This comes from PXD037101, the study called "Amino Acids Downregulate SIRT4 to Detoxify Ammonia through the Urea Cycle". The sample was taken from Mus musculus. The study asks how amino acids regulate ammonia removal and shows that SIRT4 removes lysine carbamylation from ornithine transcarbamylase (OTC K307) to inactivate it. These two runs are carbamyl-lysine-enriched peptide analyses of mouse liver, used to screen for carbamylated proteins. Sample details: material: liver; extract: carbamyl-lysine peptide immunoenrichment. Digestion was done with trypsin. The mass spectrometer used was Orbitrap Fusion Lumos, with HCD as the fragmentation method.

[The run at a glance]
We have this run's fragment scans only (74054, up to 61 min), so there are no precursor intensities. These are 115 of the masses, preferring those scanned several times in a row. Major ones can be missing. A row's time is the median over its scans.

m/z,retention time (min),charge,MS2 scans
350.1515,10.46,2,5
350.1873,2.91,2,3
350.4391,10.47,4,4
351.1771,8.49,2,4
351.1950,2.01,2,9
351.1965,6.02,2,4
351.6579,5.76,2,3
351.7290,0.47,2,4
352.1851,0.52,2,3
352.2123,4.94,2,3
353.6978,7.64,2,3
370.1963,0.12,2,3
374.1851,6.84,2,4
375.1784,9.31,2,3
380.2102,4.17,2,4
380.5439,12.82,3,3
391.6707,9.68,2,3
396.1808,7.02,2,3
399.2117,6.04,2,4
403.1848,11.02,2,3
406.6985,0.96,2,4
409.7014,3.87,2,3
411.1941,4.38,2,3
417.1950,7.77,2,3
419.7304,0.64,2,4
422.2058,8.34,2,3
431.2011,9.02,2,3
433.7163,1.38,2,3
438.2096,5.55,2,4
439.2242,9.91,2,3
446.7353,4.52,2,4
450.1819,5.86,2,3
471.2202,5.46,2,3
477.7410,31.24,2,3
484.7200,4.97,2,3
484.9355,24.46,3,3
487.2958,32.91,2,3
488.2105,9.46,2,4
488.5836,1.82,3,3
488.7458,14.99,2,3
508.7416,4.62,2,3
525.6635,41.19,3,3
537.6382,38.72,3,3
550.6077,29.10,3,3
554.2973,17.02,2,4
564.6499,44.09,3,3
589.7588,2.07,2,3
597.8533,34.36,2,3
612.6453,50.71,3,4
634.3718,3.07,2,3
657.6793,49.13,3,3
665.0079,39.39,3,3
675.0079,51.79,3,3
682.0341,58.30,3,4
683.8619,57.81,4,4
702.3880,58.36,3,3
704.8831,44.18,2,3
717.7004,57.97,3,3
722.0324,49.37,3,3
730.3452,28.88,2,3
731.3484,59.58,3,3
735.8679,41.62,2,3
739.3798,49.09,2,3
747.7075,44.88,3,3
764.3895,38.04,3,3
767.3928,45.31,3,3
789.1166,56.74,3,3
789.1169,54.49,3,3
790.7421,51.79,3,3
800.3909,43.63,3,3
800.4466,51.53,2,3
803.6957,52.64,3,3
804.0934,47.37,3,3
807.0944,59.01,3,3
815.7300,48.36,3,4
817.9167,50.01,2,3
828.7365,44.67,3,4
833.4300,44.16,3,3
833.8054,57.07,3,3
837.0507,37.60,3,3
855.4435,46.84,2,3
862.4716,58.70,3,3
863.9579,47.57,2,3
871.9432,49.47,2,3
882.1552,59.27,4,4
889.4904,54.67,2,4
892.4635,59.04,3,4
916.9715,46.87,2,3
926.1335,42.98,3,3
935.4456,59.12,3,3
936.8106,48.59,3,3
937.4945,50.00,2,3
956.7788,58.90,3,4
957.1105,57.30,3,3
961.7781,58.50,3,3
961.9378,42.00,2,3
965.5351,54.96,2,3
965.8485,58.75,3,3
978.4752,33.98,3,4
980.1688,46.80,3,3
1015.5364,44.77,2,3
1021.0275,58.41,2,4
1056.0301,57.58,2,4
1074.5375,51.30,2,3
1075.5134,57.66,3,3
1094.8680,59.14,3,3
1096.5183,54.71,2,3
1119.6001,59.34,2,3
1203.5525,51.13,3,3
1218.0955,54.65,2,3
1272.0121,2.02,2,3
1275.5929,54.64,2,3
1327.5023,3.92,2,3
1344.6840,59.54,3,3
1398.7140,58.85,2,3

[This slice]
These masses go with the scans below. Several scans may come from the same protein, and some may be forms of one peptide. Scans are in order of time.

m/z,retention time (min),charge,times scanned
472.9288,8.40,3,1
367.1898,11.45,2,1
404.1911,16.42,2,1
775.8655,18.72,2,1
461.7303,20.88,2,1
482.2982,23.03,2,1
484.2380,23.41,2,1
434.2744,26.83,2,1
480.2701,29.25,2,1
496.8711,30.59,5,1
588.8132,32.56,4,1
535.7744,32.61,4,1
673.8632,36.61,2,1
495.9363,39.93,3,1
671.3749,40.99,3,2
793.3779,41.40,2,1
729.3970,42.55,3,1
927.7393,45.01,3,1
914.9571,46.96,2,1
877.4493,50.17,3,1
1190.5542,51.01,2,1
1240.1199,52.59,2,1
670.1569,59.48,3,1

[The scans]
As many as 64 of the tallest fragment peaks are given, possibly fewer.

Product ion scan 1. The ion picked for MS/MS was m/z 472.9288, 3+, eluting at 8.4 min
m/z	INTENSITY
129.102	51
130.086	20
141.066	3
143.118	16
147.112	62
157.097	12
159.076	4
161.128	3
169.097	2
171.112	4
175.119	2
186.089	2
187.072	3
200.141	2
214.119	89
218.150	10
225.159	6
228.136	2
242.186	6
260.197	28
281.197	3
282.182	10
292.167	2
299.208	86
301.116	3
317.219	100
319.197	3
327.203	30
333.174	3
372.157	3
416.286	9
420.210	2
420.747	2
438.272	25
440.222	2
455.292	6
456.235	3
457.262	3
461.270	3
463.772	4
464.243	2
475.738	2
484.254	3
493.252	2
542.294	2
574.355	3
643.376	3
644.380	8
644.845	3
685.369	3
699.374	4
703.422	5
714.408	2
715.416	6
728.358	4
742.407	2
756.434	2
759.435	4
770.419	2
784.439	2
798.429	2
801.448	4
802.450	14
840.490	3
Suggested sequence: KSSHHHGLTITAK [very high, 99%]
From: Protein AMBP (Ambp, Q07456)
Peak identities:
y1-H2O 129.10
y1-NH3 130.09
y1 147.11
y2-H2O 200.14
y2 218.15
y3 319.20
y8++ 420.75
b4 440.22
b9-H2O++ 484.25
b9++ 493.25
y12++ 644.85
y7 703.42
y8 840.49
Another precursor seems to contribute: GENALKDAK (2+), giving b2 187.07, b3 301.12, y3 333.17, y4 461.27, y5 574.36, b7 728.36, y7 759.44

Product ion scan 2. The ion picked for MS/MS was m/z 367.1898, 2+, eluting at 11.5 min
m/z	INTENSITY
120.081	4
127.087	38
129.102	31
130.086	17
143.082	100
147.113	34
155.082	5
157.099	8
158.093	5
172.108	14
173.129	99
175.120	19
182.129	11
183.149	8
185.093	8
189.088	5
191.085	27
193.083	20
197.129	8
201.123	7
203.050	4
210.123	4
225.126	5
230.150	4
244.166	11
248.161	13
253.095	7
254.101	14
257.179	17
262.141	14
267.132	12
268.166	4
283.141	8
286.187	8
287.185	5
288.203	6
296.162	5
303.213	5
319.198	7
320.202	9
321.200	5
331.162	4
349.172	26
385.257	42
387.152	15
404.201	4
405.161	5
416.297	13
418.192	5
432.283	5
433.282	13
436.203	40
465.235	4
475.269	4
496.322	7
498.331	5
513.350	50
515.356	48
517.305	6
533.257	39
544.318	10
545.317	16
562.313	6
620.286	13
Suggested sequence: SLPSSDK [high, 95%]
From: Electrogenic sodium bicarbonate cotransporter 1 (Slc4a4, O88343) (or a close relative)
Peak identities:
y1-H2O 129.10
y1-NH3 130.09
y1 147.11
a2 173.13
b2 201.12
y2 262.14
y5++ 267.13
y3-H2O 331.16
y3 349.17
PSSD internal 387.15
y4-H2O 418.19
y4 436.20
y5 533.26

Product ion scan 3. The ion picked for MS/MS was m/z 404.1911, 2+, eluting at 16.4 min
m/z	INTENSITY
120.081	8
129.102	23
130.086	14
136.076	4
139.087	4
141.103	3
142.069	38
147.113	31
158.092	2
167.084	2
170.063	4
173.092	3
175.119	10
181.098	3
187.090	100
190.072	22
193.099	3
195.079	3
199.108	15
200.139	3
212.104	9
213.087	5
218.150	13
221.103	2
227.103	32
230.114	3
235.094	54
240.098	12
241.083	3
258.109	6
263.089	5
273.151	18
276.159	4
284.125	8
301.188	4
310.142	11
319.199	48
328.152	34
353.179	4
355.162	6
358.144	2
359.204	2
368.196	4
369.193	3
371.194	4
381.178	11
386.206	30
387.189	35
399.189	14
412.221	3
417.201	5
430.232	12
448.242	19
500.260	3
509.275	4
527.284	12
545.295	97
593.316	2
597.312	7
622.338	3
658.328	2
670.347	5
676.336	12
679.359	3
Suggested sequence: MMPETAK [very high, 99%]
From: Glycine N-acyltransferase-like protein (Gm4952, Q5FW57)
Peak identities:
y1-H2O 129.10
y1-NH3 130.09
y1 147.11
y2-H2O 200.14
y2 218.15
a2 235.09
b2 263.09
y5++ 273.15
y3-H2O 301.19
PET-H2O internal 310.14
y3 319.20
PET internal 328.15
MPE internal 358.14
PETA internal 399.19
y4-H2O 430.23
y4 448.24
y5-H2O 527.28
y5 545.30
y6-H2O 658.33
y6 676.34

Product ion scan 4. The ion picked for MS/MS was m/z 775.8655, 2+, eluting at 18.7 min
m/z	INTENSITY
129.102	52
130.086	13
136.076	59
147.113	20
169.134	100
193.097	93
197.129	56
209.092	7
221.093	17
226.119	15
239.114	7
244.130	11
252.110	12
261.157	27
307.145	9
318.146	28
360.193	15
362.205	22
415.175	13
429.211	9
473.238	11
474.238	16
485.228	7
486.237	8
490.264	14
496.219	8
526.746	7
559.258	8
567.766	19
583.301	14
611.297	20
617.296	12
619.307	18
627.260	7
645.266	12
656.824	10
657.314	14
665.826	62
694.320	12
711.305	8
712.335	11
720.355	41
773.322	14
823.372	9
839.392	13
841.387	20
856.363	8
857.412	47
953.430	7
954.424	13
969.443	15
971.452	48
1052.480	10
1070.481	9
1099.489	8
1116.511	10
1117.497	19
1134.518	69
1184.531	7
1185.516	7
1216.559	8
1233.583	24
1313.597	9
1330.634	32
Suggested sequence: GYPVYNHTEQTNK [very high, 99%]
From: Glycine N-acyltransferase-like protein (Gm4952, Q5FW57)
Peak identities:
y1-H2O 129.10
y1-NH3 130.09
imm(Y) 136.08
y1 147.11
PV-CO internal 169.13
a2 193.10
PV internal 197.13
b2 221.09
HT internal 239.11
y2-NH3 244.13
NH internal 252.11
y2 261.16
b3 318.15
YPV internal 360.19
y3 362.21
YNH internal 415.18
y7++ 429.21
y4-NH3 473.24
PVYN internal 474.24
y8++ 486.24
y4 490.26
HTEQ internal 496.22
y9-NH3++ 559.26
y9++ 567.77
PVYNH internal 611.30
y10++ 617.30
y5 619.31
y11-H2O++ 656.82
y11-NH3++ 657.31
y11++ 665.83
b6 694.32
y6 720.36
y7-H2O 839.39
y7 857.41
y8-NH3 954.42
y8 971.45
y9-H2O 1116.51
y9-NH3 1117.50
y9 1134.52
y10-NH3 1216.56
y10 1233.58
y11 1330.63

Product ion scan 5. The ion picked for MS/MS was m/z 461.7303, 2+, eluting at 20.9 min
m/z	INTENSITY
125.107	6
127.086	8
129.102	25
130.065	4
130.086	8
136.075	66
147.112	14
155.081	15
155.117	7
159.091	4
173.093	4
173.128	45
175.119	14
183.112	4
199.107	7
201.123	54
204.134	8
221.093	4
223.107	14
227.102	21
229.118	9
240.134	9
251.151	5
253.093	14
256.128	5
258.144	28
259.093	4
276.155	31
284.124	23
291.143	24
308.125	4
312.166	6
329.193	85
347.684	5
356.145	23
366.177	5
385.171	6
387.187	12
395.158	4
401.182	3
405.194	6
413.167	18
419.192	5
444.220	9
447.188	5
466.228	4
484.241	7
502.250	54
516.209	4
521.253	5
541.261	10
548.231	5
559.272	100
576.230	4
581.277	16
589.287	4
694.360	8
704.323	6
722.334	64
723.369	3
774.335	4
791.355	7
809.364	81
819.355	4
Suggested sequence: LSYGPEEK [very high, 99%]
From: Alpha-aminoadipic semialdehyde synthase, mitochondrial (Aass, Q99K67)
Peak identities:
GP-CO internal 127.09
y1-H2O 129.10
y1-NH3 130.09
imm(Y) 136.08
y1 147.11
GP internal 155.08
a2 173.13
b2-H2O 183.11
PE-CO internal 199.11
b2 201.12
YG internal 221.09
PE internal 227.10
y2-H2O 258.14
EE internal 259.09
y2 276.16
GPE internal 284.12
SYG internal 308.13
PEE internal 356.15
y3-H2O 387.19
y3 405.19
GPEE internal 413.17
YGPE internal 447.19
y4-H2O 484.24
y4 502.25
y5-H2O 541.26
y5 559.27
y6-H2O 704.32
y6 722.33
y7-H2O 791.36
y7 809.36
Another precursor seems to contribute: DIIHDPGR (2+), giving y1 175.12, b2 229.12, y3 329.19, y4 444.22, y5 581.28, y6 694.36

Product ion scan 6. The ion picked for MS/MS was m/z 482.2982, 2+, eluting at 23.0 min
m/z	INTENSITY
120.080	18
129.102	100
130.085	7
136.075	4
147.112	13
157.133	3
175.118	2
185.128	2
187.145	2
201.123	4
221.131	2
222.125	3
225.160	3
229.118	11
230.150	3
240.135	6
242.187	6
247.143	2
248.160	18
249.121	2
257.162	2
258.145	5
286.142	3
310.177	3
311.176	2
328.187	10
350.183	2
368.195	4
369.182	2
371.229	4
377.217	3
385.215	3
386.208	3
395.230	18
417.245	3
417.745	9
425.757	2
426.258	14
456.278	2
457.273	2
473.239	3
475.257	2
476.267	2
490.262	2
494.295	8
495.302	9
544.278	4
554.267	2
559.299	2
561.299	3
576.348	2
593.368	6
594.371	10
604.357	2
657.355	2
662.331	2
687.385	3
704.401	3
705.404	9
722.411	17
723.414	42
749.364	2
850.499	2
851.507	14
Suggested sequence: LKEVVFTK [very high, 99%]
From: Alpha-aminoadipic semialdehyde synthase, mitochondrial (Aass, Q99K67)
Peak identities:
imm(F) 120.08
y1-H2O 129.10
y1-NH3 130.09
y1 147.11
b2-NH3 225.16
y2-H2O 230.15
b2 242.19
y2 248.16
EVV-H2O internal 310.18
EVV internal 328.19
b3 371.23
y3-H2O 377.22
y3 395.23
y7-NH3++ 417.25
y7++ 425.76
EVVF internal 475.26
y4 494.30
y5-NH3 576.35
y5 593.37
y6-H2O 704.40
y6 722.41
y7 850.50

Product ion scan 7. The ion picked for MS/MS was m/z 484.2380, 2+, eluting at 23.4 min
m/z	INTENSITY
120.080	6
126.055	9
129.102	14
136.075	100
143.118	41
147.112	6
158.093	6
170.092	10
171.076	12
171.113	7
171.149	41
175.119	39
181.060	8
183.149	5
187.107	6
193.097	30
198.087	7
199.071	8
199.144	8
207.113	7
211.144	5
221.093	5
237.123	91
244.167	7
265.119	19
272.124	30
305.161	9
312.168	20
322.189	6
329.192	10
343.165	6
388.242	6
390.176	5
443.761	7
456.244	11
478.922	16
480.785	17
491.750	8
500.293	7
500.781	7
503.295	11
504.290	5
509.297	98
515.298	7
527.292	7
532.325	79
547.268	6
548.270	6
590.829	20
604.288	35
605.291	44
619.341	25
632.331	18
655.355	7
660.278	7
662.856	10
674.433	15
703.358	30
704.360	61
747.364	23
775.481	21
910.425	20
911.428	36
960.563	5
Suggested sequence: TYVGSMPGR [very high, 99%]
From: Lon protease homolog 2, peroxisomal (Lonp2, Q9DBN5)
Peak identities:
imm(Y) 136.08
y1-NH3 158.09
y1 175.12
a2 237.12
b2 265.12
y3-NH3 312.17
y3 329.19
y5 547.27
y6 604.29
y7 703.36

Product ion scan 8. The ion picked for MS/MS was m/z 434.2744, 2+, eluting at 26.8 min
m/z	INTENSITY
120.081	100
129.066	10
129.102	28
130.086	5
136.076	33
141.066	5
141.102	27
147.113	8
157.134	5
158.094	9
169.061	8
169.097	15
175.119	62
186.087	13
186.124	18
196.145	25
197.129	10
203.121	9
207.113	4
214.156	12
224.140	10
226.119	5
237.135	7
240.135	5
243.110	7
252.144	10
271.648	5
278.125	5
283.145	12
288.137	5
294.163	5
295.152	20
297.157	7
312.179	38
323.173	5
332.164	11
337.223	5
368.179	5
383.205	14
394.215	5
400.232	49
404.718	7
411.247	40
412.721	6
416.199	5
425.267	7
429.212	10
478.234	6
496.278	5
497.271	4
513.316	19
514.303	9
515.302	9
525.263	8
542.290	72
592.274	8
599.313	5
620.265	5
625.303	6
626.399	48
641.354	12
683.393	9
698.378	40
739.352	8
Suggested sequence: QIIIPQR [high, 90%]
From: Lon protease homolog 2, peroxisomal (Lonp2, Q9DBN5)
Peak identities:
y1-NH3 158.09
y1 175.12
a2 214.16
b2-H2O 224.14
b3-H2O 337.22
y3-NH3 383.21
y3 400.23
prec-H2O++ 425.27
y4-NH3 496.28
y4 513.32
y5 626.40

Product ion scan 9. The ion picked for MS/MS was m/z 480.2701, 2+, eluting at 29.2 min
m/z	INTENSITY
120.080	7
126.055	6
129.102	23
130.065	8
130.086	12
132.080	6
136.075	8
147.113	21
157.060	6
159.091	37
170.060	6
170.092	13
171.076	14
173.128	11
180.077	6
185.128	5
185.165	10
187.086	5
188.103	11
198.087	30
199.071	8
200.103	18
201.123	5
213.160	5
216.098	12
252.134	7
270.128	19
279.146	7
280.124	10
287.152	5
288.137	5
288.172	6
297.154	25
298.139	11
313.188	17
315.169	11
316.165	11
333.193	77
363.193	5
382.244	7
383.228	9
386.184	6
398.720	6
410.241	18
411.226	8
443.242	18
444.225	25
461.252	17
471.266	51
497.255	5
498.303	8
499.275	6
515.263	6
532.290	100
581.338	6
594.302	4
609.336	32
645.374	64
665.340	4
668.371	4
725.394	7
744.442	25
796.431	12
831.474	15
Suggested sequence: QSVIAQWK [very high, 99%]
From: Fatty-acid amide hydrolase 1 (Faah, O08914)
Peak identities:
y1-H2O 129.10
y1-NH3 130.09
y1 147.11
imm(W) 159.09
IA internal 185.13
VI-CO internal 185.17
a2 188.10
b2-H2O 198.09
b2-NH3 199.07
AQ internal 200.10
VI internal 213.16
b2 216.10
b3-H2O 297.15
b3-NH3 298.14
IAQ internal 313.19
b3 315.17
y2-NH3 316.17
y2 333.19
AQW internal 386.18
b4-H2O 410.24
b4-NH3 411.23
y3-H2O 443.24
y3-NH3 444.23
y3 461.25
prec-H2O++ 471.27
y4-NH3 515.26
y4 532.29
b6-H2O 609.34
y5 645.37
y6 744.44
y7 831.47

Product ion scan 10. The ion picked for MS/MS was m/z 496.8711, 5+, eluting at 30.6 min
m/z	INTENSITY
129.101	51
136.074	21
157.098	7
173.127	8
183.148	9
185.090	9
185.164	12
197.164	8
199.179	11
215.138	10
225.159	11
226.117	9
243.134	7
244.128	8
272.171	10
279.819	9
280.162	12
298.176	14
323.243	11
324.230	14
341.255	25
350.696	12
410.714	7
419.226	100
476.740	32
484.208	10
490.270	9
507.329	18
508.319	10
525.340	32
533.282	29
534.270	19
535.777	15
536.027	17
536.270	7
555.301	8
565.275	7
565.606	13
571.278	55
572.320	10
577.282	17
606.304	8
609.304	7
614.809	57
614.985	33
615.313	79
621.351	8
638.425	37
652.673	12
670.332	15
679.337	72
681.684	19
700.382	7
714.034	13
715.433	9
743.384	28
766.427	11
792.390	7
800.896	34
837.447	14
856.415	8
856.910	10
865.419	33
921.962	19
Suggested sequence: KLVPSLLEDKEYLDHQSGRPR [very high, 99%]
From: Glycine N-acyltransferase-like protein (Gm4952, Q5FW57)
Peak identities:
imm(Y) 136.07
PS-CO internal 157.10
PS internal 185.09
LE-CO internal 215.14
b2-NH3 225.16
LE internal 243.13
DK internal 244.13
y2 272.17
y7+++ 279.82
PSL internal 298.18
b3-H2O 323.24
b3-NH3 324.23
b3 341.26
y6++ 350.70
y7-NH3++ 410.71
y7++ 419.23
y8++ 476.74
b5-H2O 507.33
b5-NH3 508.32
b5 525.34
y9++ 533.28
y13+++ 534.27
y5-NH3 555.30
y5 572.32
y14+++ 577.28
y10-NH3++ 606.30
y10++ 614.81
y15+++ 614.99
y10++ isotope 615.31
b6 638.43
y16+++ 652.67
y11-H2O++ 670.33
y11++ 679.34
y17+++ 681.68
y6 700.38
y18+++ 714.03
y12++ 743.38
y13-NH3++ 792.39
y13++ 800.90
y7 837.45
y14-H2O++ 856.42
y14-NH3++ 856.91
y14++ 865.42
y15++ 921.96

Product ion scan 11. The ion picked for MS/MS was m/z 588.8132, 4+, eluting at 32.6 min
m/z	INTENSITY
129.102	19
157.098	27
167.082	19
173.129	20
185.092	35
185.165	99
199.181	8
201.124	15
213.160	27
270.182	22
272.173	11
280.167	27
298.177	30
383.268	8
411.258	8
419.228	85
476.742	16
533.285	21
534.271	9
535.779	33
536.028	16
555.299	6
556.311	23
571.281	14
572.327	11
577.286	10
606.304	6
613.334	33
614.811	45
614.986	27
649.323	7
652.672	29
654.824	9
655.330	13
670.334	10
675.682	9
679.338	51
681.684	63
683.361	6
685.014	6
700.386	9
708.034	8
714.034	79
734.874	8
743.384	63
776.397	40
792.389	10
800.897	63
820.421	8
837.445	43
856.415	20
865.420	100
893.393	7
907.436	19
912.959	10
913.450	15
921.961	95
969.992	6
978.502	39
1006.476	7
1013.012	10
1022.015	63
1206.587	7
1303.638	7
Compared with scan 10, the neutral mass is about 128.10 Da lighter. Shared peaks include that scan's y13++, y13+++, y14++, y14+++, y15++, y16+++, y17+++ and y18+++. Moved by the same mass: scan 10's b3 to 213.16 (b2 here).
Suggested sequence: LVPSLLEDKEYLDHQSGRPR [very high, 99%]
From: Glycine N-acyltransferase-like protein (Gm4952, Q5FW57)
Peak identities:
PS-CO internal 157.10
PS-H2O internal 167.08
SL-CO internal 173.13
PS internal 185.09
a2 185.17
SL internal 201.12
b2 213.16
y2 272.17
PSL-H2O internal 280.17
PSL internal 298.18
y7++ 419.23
y8++ 476.74
y9++ 533.29
y13+++ 534.27
y18++++ 535.78
y18++++ isotope 536.03
y5-NH3 555.30
y5 572.33
y14+++ 577.29
y10-NH3++ 606.30
y10++ 614.81
y16+++ 652.67
PSLLED internal 655.33
y11-H2O++ 670.33
y11++ 679.34
y17+++ 681.68
y6-NH3 683.36
y6 700.39
y18+++ 714.03
y12-NH3++ 734.87
y12++ 743.38
y13-NH3++ 792.39
y13++ 800.90
y7-NH3 820.42
y7 837.45
y14-H2O++ 856.42
y14++ 865.42
y15-H2O++ 912.96
y15-NH3++ 913.45
y15++ 921.96
y16-NH3++ 969.99
y16++ 978.50
y17-H2O++ 1013.01
y17++ 1022.02

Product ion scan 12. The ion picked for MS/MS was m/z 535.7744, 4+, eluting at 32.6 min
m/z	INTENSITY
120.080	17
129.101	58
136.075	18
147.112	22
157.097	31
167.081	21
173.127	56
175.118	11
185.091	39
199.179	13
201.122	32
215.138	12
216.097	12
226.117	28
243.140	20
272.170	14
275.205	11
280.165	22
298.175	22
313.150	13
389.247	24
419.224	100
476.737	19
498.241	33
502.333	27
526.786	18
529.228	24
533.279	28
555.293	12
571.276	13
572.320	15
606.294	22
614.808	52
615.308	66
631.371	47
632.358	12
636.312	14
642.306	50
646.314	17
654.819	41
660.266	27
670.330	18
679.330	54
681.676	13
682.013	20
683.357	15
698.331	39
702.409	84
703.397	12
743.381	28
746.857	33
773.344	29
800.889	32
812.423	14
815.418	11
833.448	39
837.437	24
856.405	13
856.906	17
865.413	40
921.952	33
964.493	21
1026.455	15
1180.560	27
Against scan 11, the neutral mass is about 212.16 Da lighter. The peaks in common include that scan's y9++, y10++, y11++, y12++, y13++, y14++, y15++ and y17+++.
Suggested sequence: PSLLEDKEYLDHQSGRPR [very high, 99%]
From: Glycine N-acyltransferase-like protein (Gm4952, Q5FW57)
Peak identities:
imm(Y) 136.08
a2 157.10
b2-H2O 167.08
SL-CO internal 173.13
y1 175.12
b2 185.09
SL internal 201.12
QS internal 216.10
y2 272.17
b3-H2O 280.17
b3 298.18
y7++ 419.22
y8++ 476.74
y9++ 533.28
y5-NH3 555.29
y5 572.32
y10-NH3++ 606.29
y10++ 614.81
y10++ isotope 615.31
y11-H2O++ 670.33
y11++ 679.33
y17+++ 681.68
y17+++ isotope 682.01
y6-NH3 683.36
y12++ 743.38
y13++ 800.89
y7 837.44
y14-H2O++ 856.41
b15++ 856.91
y14++ 865.41
y15++ 921.95

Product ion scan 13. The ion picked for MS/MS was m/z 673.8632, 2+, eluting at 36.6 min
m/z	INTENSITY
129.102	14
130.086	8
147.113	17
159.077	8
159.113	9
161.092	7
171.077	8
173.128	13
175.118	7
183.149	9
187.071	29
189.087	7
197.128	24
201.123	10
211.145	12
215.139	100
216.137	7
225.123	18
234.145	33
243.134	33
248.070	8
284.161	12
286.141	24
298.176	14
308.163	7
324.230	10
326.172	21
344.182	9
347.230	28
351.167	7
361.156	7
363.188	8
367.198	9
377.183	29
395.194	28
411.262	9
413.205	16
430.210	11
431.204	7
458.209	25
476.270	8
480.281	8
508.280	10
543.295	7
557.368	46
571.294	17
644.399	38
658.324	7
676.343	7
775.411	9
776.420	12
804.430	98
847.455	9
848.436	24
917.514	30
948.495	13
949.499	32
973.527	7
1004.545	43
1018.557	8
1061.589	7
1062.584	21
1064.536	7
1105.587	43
Suggested sequence: DAVITSNGLLTDK [high, 90%]
From: Alpha-aminoadipic semialdehyde synthase, mitochondrial (Aass, Q99K67)
Peak identities:
y1-H2O 129.10
y1-NH3 130.09
y1 147.11
a2 159.08
b2 187.07
b3 286.14
y3 363.19
y4 476.27
y8 847.46
y9 948.50
y10 1061.59

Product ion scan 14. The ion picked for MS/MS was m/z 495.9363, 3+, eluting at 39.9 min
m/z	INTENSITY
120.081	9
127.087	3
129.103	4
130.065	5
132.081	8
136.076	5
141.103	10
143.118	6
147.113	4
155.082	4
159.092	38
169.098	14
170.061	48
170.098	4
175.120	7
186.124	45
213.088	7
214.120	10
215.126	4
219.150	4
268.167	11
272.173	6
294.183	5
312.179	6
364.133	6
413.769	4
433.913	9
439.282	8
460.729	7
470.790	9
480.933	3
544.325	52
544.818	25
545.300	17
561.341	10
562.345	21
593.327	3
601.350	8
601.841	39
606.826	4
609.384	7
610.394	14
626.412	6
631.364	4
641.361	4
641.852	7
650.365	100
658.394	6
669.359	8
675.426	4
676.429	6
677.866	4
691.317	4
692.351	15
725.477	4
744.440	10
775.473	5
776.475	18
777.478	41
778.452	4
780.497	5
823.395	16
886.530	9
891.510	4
Suggested sequence: WPDFNTVVVRPR [very high, 99%]
From: Glycine N-acyltransferase-like protein (Gm4952, Q5FW57)
Peak identities:
imm(F) 120.08
imm(W) 159.09
y1 175.12
y2 272.17
y7++ 413.77
y11+++ 433.91
y8++ 470.79
y9++ 544.33
y10-NH3++ 593.33
y10++ 601.84
y5-NH3 609.38
y5 626.41
y11-H2O++ 641.36
y11-NH3++ 641.85
y11++ 650.37
y6 725.48

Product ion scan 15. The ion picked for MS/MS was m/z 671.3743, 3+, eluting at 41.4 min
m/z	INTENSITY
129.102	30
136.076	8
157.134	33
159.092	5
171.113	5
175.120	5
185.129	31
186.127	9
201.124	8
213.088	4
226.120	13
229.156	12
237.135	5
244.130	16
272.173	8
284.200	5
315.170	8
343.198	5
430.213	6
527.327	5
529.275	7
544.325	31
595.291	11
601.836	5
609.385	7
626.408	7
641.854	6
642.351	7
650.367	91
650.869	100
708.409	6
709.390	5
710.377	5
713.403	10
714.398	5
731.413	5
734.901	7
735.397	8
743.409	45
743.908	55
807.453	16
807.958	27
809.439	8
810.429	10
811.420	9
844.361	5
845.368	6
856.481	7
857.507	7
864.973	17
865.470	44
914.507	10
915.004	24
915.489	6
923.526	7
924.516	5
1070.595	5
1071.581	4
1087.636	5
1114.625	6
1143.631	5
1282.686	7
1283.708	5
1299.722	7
Compared with scan 14, the neutral mass is about 526.31 Da heavier. Shared peaks include scan 14's y1, y2, y5, y9++, y10++ and y11++.
Suggested sequence: ALVDKWPDFNTVVVRPR [very high, 99%]
From: Glycine N-acyltransferase-like protein (Gm4952, Q5FW57)
Peak identities:
a2 157.13
imm(W) 159.09
y1 175.12
b2 185.13
TV internal 201.12
PD internal 213.09
DK internal 244.13
y2 272.17
b3 284.20
NTV internal 315.17
VDK internal 343.20
DKW internal 430.21
b5 527.33
y9++ 544.33
y10++ 601.84
y5-NH3 609.39
y5 626.41
y11-NH3++ 641.85
y11-NH3++ isotope 642.35
y11++ 650.37
y11++ isotope 650.87
b6 713.40
y12-NH3++ 734.90
y12-NH3++ isotope 735.40
y12++ 743.41
y12++ isotope 743.91
y13++ 807.45
y13++ isotope 807.96
y14++ 864.97
y15++ 914.51
y9-NH3 1070.60
y9 1087.64
y11-NH3 1282.69
y11 1299.72

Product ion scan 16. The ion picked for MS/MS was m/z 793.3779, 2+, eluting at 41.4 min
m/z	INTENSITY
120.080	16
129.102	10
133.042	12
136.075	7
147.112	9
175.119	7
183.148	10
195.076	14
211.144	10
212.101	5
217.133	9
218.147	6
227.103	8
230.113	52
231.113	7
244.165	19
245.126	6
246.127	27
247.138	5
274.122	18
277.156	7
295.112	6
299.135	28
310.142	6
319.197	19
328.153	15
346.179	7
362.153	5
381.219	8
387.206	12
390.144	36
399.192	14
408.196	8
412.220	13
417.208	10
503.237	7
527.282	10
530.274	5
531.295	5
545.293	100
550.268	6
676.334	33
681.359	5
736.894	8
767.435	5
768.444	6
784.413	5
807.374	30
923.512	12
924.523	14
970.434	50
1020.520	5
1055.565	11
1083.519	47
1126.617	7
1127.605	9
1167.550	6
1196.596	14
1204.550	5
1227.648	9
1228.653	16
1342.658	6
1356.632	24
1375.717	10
Relative to scan 3, this peptide measures about 778.37 Da heavier. Shared peaks include that scan's y1, y2, y3, y5 and y6.
Suggested sequence: TQC(cam)ILYMMPETAK [very high, 99%]
From: Glycine N-acyltransferase-like protein (Gm4952, Q5FW57)
Peak identities:
y1-H2O 129.10
imm(C(cam)) 133.04
imm(Y) 136.08
y1 147.11
b2-H2O 212.10
y2 218.15
PE internal 227.10
b2 230.11
C(cam)I-CO internal 246.13
C(cam)I internal 274.12
LY internal 277.16
YM internal 295.11
y3 319.20
a3 362.15
C(cam)IL internal 387.21
b3 390.14
LYM internal 408.20
y5-H2O 527.28
y5 545.29
C(cam)ILY internal 550.27
y6 676.33
y7 807.37
y8 970.43
y9 1083.52
y10 1196.60
y11 1356.63

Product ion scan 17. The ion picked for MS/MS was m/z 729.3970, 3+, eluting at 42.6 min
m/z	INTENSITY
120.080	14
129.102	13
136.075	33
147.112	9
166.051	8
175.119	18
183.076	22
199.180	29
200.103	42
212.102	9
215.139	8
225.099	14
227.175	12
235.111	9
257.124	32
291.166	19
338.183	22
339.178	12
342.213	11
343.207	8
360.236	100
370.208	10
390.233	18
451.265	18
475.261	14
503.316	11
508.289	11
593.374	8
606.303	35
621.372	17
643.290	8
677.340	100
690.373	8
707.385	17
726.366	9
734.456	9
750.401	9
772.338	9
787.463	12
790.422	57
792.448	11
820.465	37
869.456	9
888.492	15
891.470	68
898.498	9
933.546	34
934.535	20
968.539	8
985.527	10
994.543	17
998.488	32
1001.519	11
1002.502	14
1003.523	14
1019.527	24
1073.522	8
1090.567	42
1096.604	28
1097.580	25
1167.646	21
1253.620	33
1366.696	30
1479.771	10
Suggested sequence: AQGLISHIIYAQTLAMDK(cam)R [high, 90%]
From: Glycine N-acyltransferase-like protein (Gm4952, Q5FW57)
Peak identities:
imm(Y) 136.08
y1 175.12
b2-NH3 183.08
LI-CO internal 199.18
b2 200.10
TL internal 215.14
SH internal 225.10
LI internal 227.18
b3 257.12
ISH internal 338.18
a4 342.21
y2-NH3 343.21
y2 360.24
b4 370.21
LISH internal 451.27
y3 475.26
y4 606.30
y5 677.34
b13-NH3++ 690.37
b7 707.39
y6 790.42
b8 820.47
y7 891.47
b9 933.55
y17-NH3++ 985.53
y8-H2O 1001.52
y8-NH3 1002.50
y8 1019.53
y9 1090.57
b10 1096.60
b11 1167.65
y10 1253.62

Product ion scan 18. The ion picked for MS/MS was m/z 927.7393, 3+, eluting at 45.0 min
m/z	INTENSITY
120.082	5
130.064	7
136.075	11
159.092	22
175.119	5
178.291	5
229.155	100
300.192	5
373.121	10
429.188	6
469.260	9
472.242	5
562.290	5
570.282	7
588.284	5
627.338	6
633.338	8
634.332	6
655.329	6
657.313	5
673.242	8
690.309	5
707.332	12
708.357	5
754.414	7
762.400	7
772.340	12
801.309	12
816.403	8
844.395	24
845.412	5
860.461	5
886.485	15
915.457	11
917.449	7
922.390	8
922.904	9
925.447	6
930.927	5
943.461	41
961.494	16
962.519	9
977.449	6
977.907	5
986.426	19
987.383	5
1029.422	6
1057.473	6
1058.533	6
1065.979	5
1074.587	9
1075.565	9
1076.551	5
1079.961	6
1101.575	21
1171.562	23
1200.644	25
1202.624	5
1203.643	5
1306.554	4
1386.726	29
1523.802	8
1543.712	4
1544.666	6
Suggested sequence: MSHTLHHVPMPC(cam)DWNQWYC(cam)APL via the M+1 peak [high, 90%]
From: Glycine N-acyltransferase-like protein (Gm4952, Q5FW57)
Peak identities:
imm(Y) 136.08
imm(W) 159.09
y2 229.16
y3 300.19
PC(cam)D internal 373.12
WNQ internal 429.19
PC(cam)DWN internal 673.24
b6 707.33
b13++ 772.34
b7 844.40
b15++ 922.39
b8-H2O 925.45
b8 943.46
b16-NH3++ 977.91
b16++ 986.43
b10 1171.56

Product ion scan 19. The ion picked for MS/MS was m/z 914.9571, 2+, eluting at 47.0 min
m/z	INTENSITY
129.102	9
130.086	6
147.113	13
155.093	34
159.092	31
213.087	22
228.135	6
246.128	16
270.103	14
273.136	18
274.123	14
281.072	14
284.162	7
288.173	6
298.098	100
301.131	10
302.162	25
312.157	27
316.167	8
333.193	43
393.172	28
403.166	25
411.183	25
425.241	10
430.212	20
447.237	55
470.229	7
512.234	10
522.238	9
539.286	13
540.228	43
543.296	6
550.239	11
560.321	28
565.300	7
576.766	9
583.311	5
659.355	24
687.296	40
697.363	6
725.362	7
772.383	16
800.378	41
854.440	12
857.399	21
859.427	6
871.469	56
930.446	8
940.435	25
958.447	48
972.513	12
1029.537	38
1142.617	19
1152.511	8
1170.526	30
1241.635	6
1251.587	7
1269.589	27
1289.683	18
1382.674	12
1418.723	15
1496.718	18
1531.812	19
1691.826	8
Suggested sequence: HC(cam)LEFLGTPDVINWK [very high, 99%]
From: Glycine N-acyltransferase-like protein (Gm4952, Q5FW57)
Peak identities:
y1-H2O 129.10
y1-NH3 130.09
y1 147.11
imm(W) 159.09
PD internal 213.09
IN internal 228.14
C(cam)L-CO internal 246.13
a2 270.10
NW-CO internal 273.14
C(cam)L internal 274.12
b2 298.10
NW internal 301.13
PDV internal 312.16
y2-NH3 316.17
y2 333.19
b3-H2O 393.17
C(cam)LE internal 403.17
b3 411.18
PDVI internal 425.24
y3-NH3 430.21
y3 447.24
PDVIN internal 539.29
b4 540.23
y4-NH3 543.30
y4 560.32
b10-H2O++ 576.77
b5 687.30
PDVINW internal 725.36
a6 772.38
b6 800.38
y7-NH3 854.44
b7 857.40
y7 871.47
a8 930.45
b8-H2O 940.44
b8 958.45
y8 972.51
y9 1029.54
y10 1142.62
b10-H2O 1152.51
b10 1170.53
b11-H2O 1251.59
b11 1269.59
y11 1289.68
b12 1382.67
y12 1418.72
b13 1496.72
y13 1531.81
y14 1691.83

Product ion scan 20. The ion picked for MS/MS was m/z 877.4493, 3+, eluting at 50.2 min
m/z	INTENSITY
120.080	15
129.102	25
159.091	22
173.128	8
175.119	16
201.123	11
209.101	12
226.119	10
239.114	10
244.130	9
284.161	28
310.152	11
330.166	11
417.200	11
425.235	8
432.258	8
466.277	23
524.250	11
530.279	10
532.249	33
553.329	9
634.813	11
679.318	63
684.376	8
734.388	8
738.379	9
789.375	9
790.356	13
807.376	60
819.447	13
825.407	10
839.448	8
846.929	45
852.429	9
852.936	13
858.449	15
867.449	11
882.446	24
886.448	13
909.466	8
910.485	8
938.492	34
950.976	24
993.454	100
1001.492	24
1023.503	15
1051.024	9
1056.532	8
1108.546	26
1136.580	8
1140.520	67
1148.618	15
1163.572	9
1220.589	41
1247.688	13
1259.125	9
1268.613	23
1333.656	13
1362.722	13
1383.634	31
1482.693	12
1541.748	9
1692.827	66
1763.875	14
Suggested sequence: LSTLDVTHAPLVDKFWQFGGNER [very high, 99%]
From: Glycine N-acyltransferase-like protein (Gm4952, Q5FW57)
Peak identities:
imm(F) 120.08
imm(W) 159.09
a2 173.13
y1 175.12
b2 201.12
HA internal 209.10
TH internal 239.11
DK internal 244.13
b3-H2O 284.16
THA internal 310.15
TLD internal 330.17
STLD internal 417.20
b8-H2O++ 425.24
b5 530.28
y5 532.25
y10++ 634.81
y6 679.32
y7-H2O 789.38
y7-NH3 790.36
y7 807.38
b15++ 819.45
y14++ 846.93
b8 867.45
y15++ 882.45
b9 938.49
y16++ 950.98
y8 993.45
y17++ 1001.49
y18++ 1051.02
y19++ 1108.55
y9 1140.52
b11 1148.62
b12 1247.69
y22++ 1259.13
y10 1268.61
b13 1362.72
y11 1383.63
y12 1482.69
y14 1692.83
y15 1763.88

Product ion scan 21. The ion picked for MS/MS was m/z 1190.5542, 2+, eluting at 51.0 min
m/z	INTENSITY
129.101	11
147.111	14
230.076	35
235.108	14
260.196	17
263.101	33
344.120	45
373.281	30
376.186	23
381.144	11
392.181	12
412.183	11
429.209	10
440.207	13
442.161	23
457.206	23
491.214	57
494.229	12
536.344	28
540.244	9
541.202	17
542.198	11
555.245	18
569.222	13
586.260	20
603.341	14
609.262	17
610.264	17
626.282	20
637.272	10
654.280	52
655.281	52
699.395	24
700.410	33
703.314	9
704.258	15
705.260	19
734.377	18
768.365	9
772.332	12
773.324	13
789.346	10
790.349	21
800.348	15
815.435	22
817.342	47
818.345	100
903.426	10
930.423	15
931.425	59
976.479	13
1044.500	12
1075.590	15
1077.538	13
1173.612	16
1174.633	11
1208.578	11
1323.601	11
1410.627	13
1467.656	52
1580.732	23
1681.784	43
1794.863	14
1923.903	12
Suggested sequence: DNNIEITLGSDMTNQMQQLSK [very high, 98%]
From: Alpha-aminoadipic semialdehyde synthase, mitochondrial (Aass, Q99K67)
Peak identities:
y1-H2O 129.10
y1 147.11
b2 230.08
b3 344.12
a4 429.21
b4 457.21
b5-NH3 569.22
y5 603.34
y6 734.38
y8 976.48
y9 1077.54
y10 1208.58
y11 1323.60
y12 1410.63
y13 1467.66
y14 1580.73
y15 1681.78
y16 1794.86
y17 1923.90

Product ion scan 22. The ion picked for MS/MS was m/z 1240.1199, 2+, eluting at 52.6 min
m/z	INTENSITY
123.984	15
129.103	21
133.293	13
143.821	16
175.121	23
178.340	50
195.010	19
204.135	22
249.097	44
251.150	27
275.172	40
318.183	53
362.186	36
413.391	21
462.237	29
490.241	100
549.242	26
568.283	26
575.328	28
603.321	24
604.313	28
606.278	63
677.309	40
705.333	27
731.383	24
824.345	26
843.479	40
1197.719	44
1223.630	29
Suggested sequence: (pyro)-QHLQIQSSQSNLNEAIMDLAAGK [high, 90%]
From: Glycine N-acyltransferase-like protein (Gm4952, Q5FW57)
Peak identities:
y1-H2O 129.10
y2 204.14
b2 249.10
y3 275.17
b3 362.19
b4 490.24
a5 575.33
b5 603.32
b6 731.38

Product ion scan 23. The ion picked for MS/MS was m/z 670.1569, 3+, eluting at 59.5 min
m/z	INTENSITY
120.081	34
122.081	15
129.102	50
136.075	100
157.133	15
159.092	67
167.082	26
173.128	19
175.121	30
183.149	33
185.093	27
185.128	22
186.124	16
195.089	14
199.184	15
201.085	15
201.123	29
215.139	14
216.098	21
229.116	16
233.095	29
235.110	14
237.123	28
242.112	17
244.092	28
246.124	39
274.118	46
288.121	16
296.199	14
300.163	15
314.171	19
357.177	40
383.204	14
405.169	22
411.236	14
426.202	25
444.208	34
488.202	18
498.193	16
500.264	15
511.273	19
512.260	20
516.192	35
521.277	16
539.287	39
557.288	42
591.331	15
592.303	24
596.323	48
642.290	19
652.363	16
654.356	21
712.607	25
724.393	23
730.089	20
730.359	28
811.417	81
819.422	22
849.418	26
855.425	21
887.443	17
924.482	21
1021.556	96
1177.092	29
Suggested sequence: no reliable match

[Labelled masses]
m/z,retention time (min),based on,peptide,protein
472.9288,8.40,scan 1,KSSHHHGLTITAK,Ambp
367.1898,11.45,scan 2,SLPSSDK,Slc4a4 (or a close relative)
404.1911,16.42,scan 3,MMPETAK,Gm4952
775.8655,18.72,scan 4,GYPVYNHTEQTNK,Gm4952
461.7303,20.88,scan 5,LSYGPEEK,Aass
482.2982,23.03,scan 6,LKEVVFTK,Aass
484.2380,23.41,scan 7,TYVGSMPGR,Lonp2
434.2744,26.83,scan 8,QIIIPQR,Lonp2
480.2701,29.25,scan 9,QSVIAQWK,Faah
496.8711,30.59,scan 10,KLVPSLLEDKEYLDHQSGRPR,Gm4952
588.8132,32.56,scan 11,LVPSLLEDKEYLDHQSGRPR,Gm4952
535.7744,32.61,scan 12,PSLLEDKEYLDHQSGRPR,Gm4952
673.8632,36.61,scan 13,DAVITSNGLLTDK,Aass
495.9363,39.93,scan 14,WPDFNTVVVRPR,Gm4952
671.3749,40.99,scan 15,ALVDKWPDFNTVVVRPR,Gm4952
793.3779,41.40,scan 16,TQC(cam)ILYMMPETAK,Gm4952
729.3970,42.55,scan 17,AQGLISHIIYAQTLAMDK(cam)R,Gm4952
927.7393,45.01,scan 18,MSHTLHHVPMPC(cam)DWNQWYC(cam)APL via the M+1 peak,Gm4952
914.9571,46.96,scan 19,HC(cam)LEFLGTPDVINWK,Gm4952
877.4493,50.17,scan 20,LSTLDVTHAPLVDKFWQFGGNER,Gm4952
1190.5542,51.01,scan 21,DNNIEITLGSDMTNQMQQLSK,Aass
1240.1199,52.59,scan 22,(pyro)-QHLQIQSSQSNLNEAIMDLAAGK,Gm4952
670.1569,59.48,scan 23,not assigned,-

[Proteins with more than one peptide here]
- Scans 3, 4, 10, 11, 12, 14, 15, 16, 17, 18, 19, 20 and 22: 13 peptides of Glycine N-acyltransferase-like protein (Gm4952, Q5FW57). These scans cover residues 44-60, 84-121, 128-161, 170-192, 239-270 and 275-296 of its 296 residues.
- Scans 5, 6, 13 and 21: 4 peptides of Alpha-aminoadipic semialdehyde synthase, mitochondrial (Aass, Q99K67). These scans cover residues 446-458, 502-522, 779-786 and 826-833 of its 926 residues.
- Scans 7 and 8: 2 peptides of Lon protease homolog 2, peroxisomal (Lonp2, Q9DBN5). These scans cover residues 416-424 and 797-803 of its 852 residues.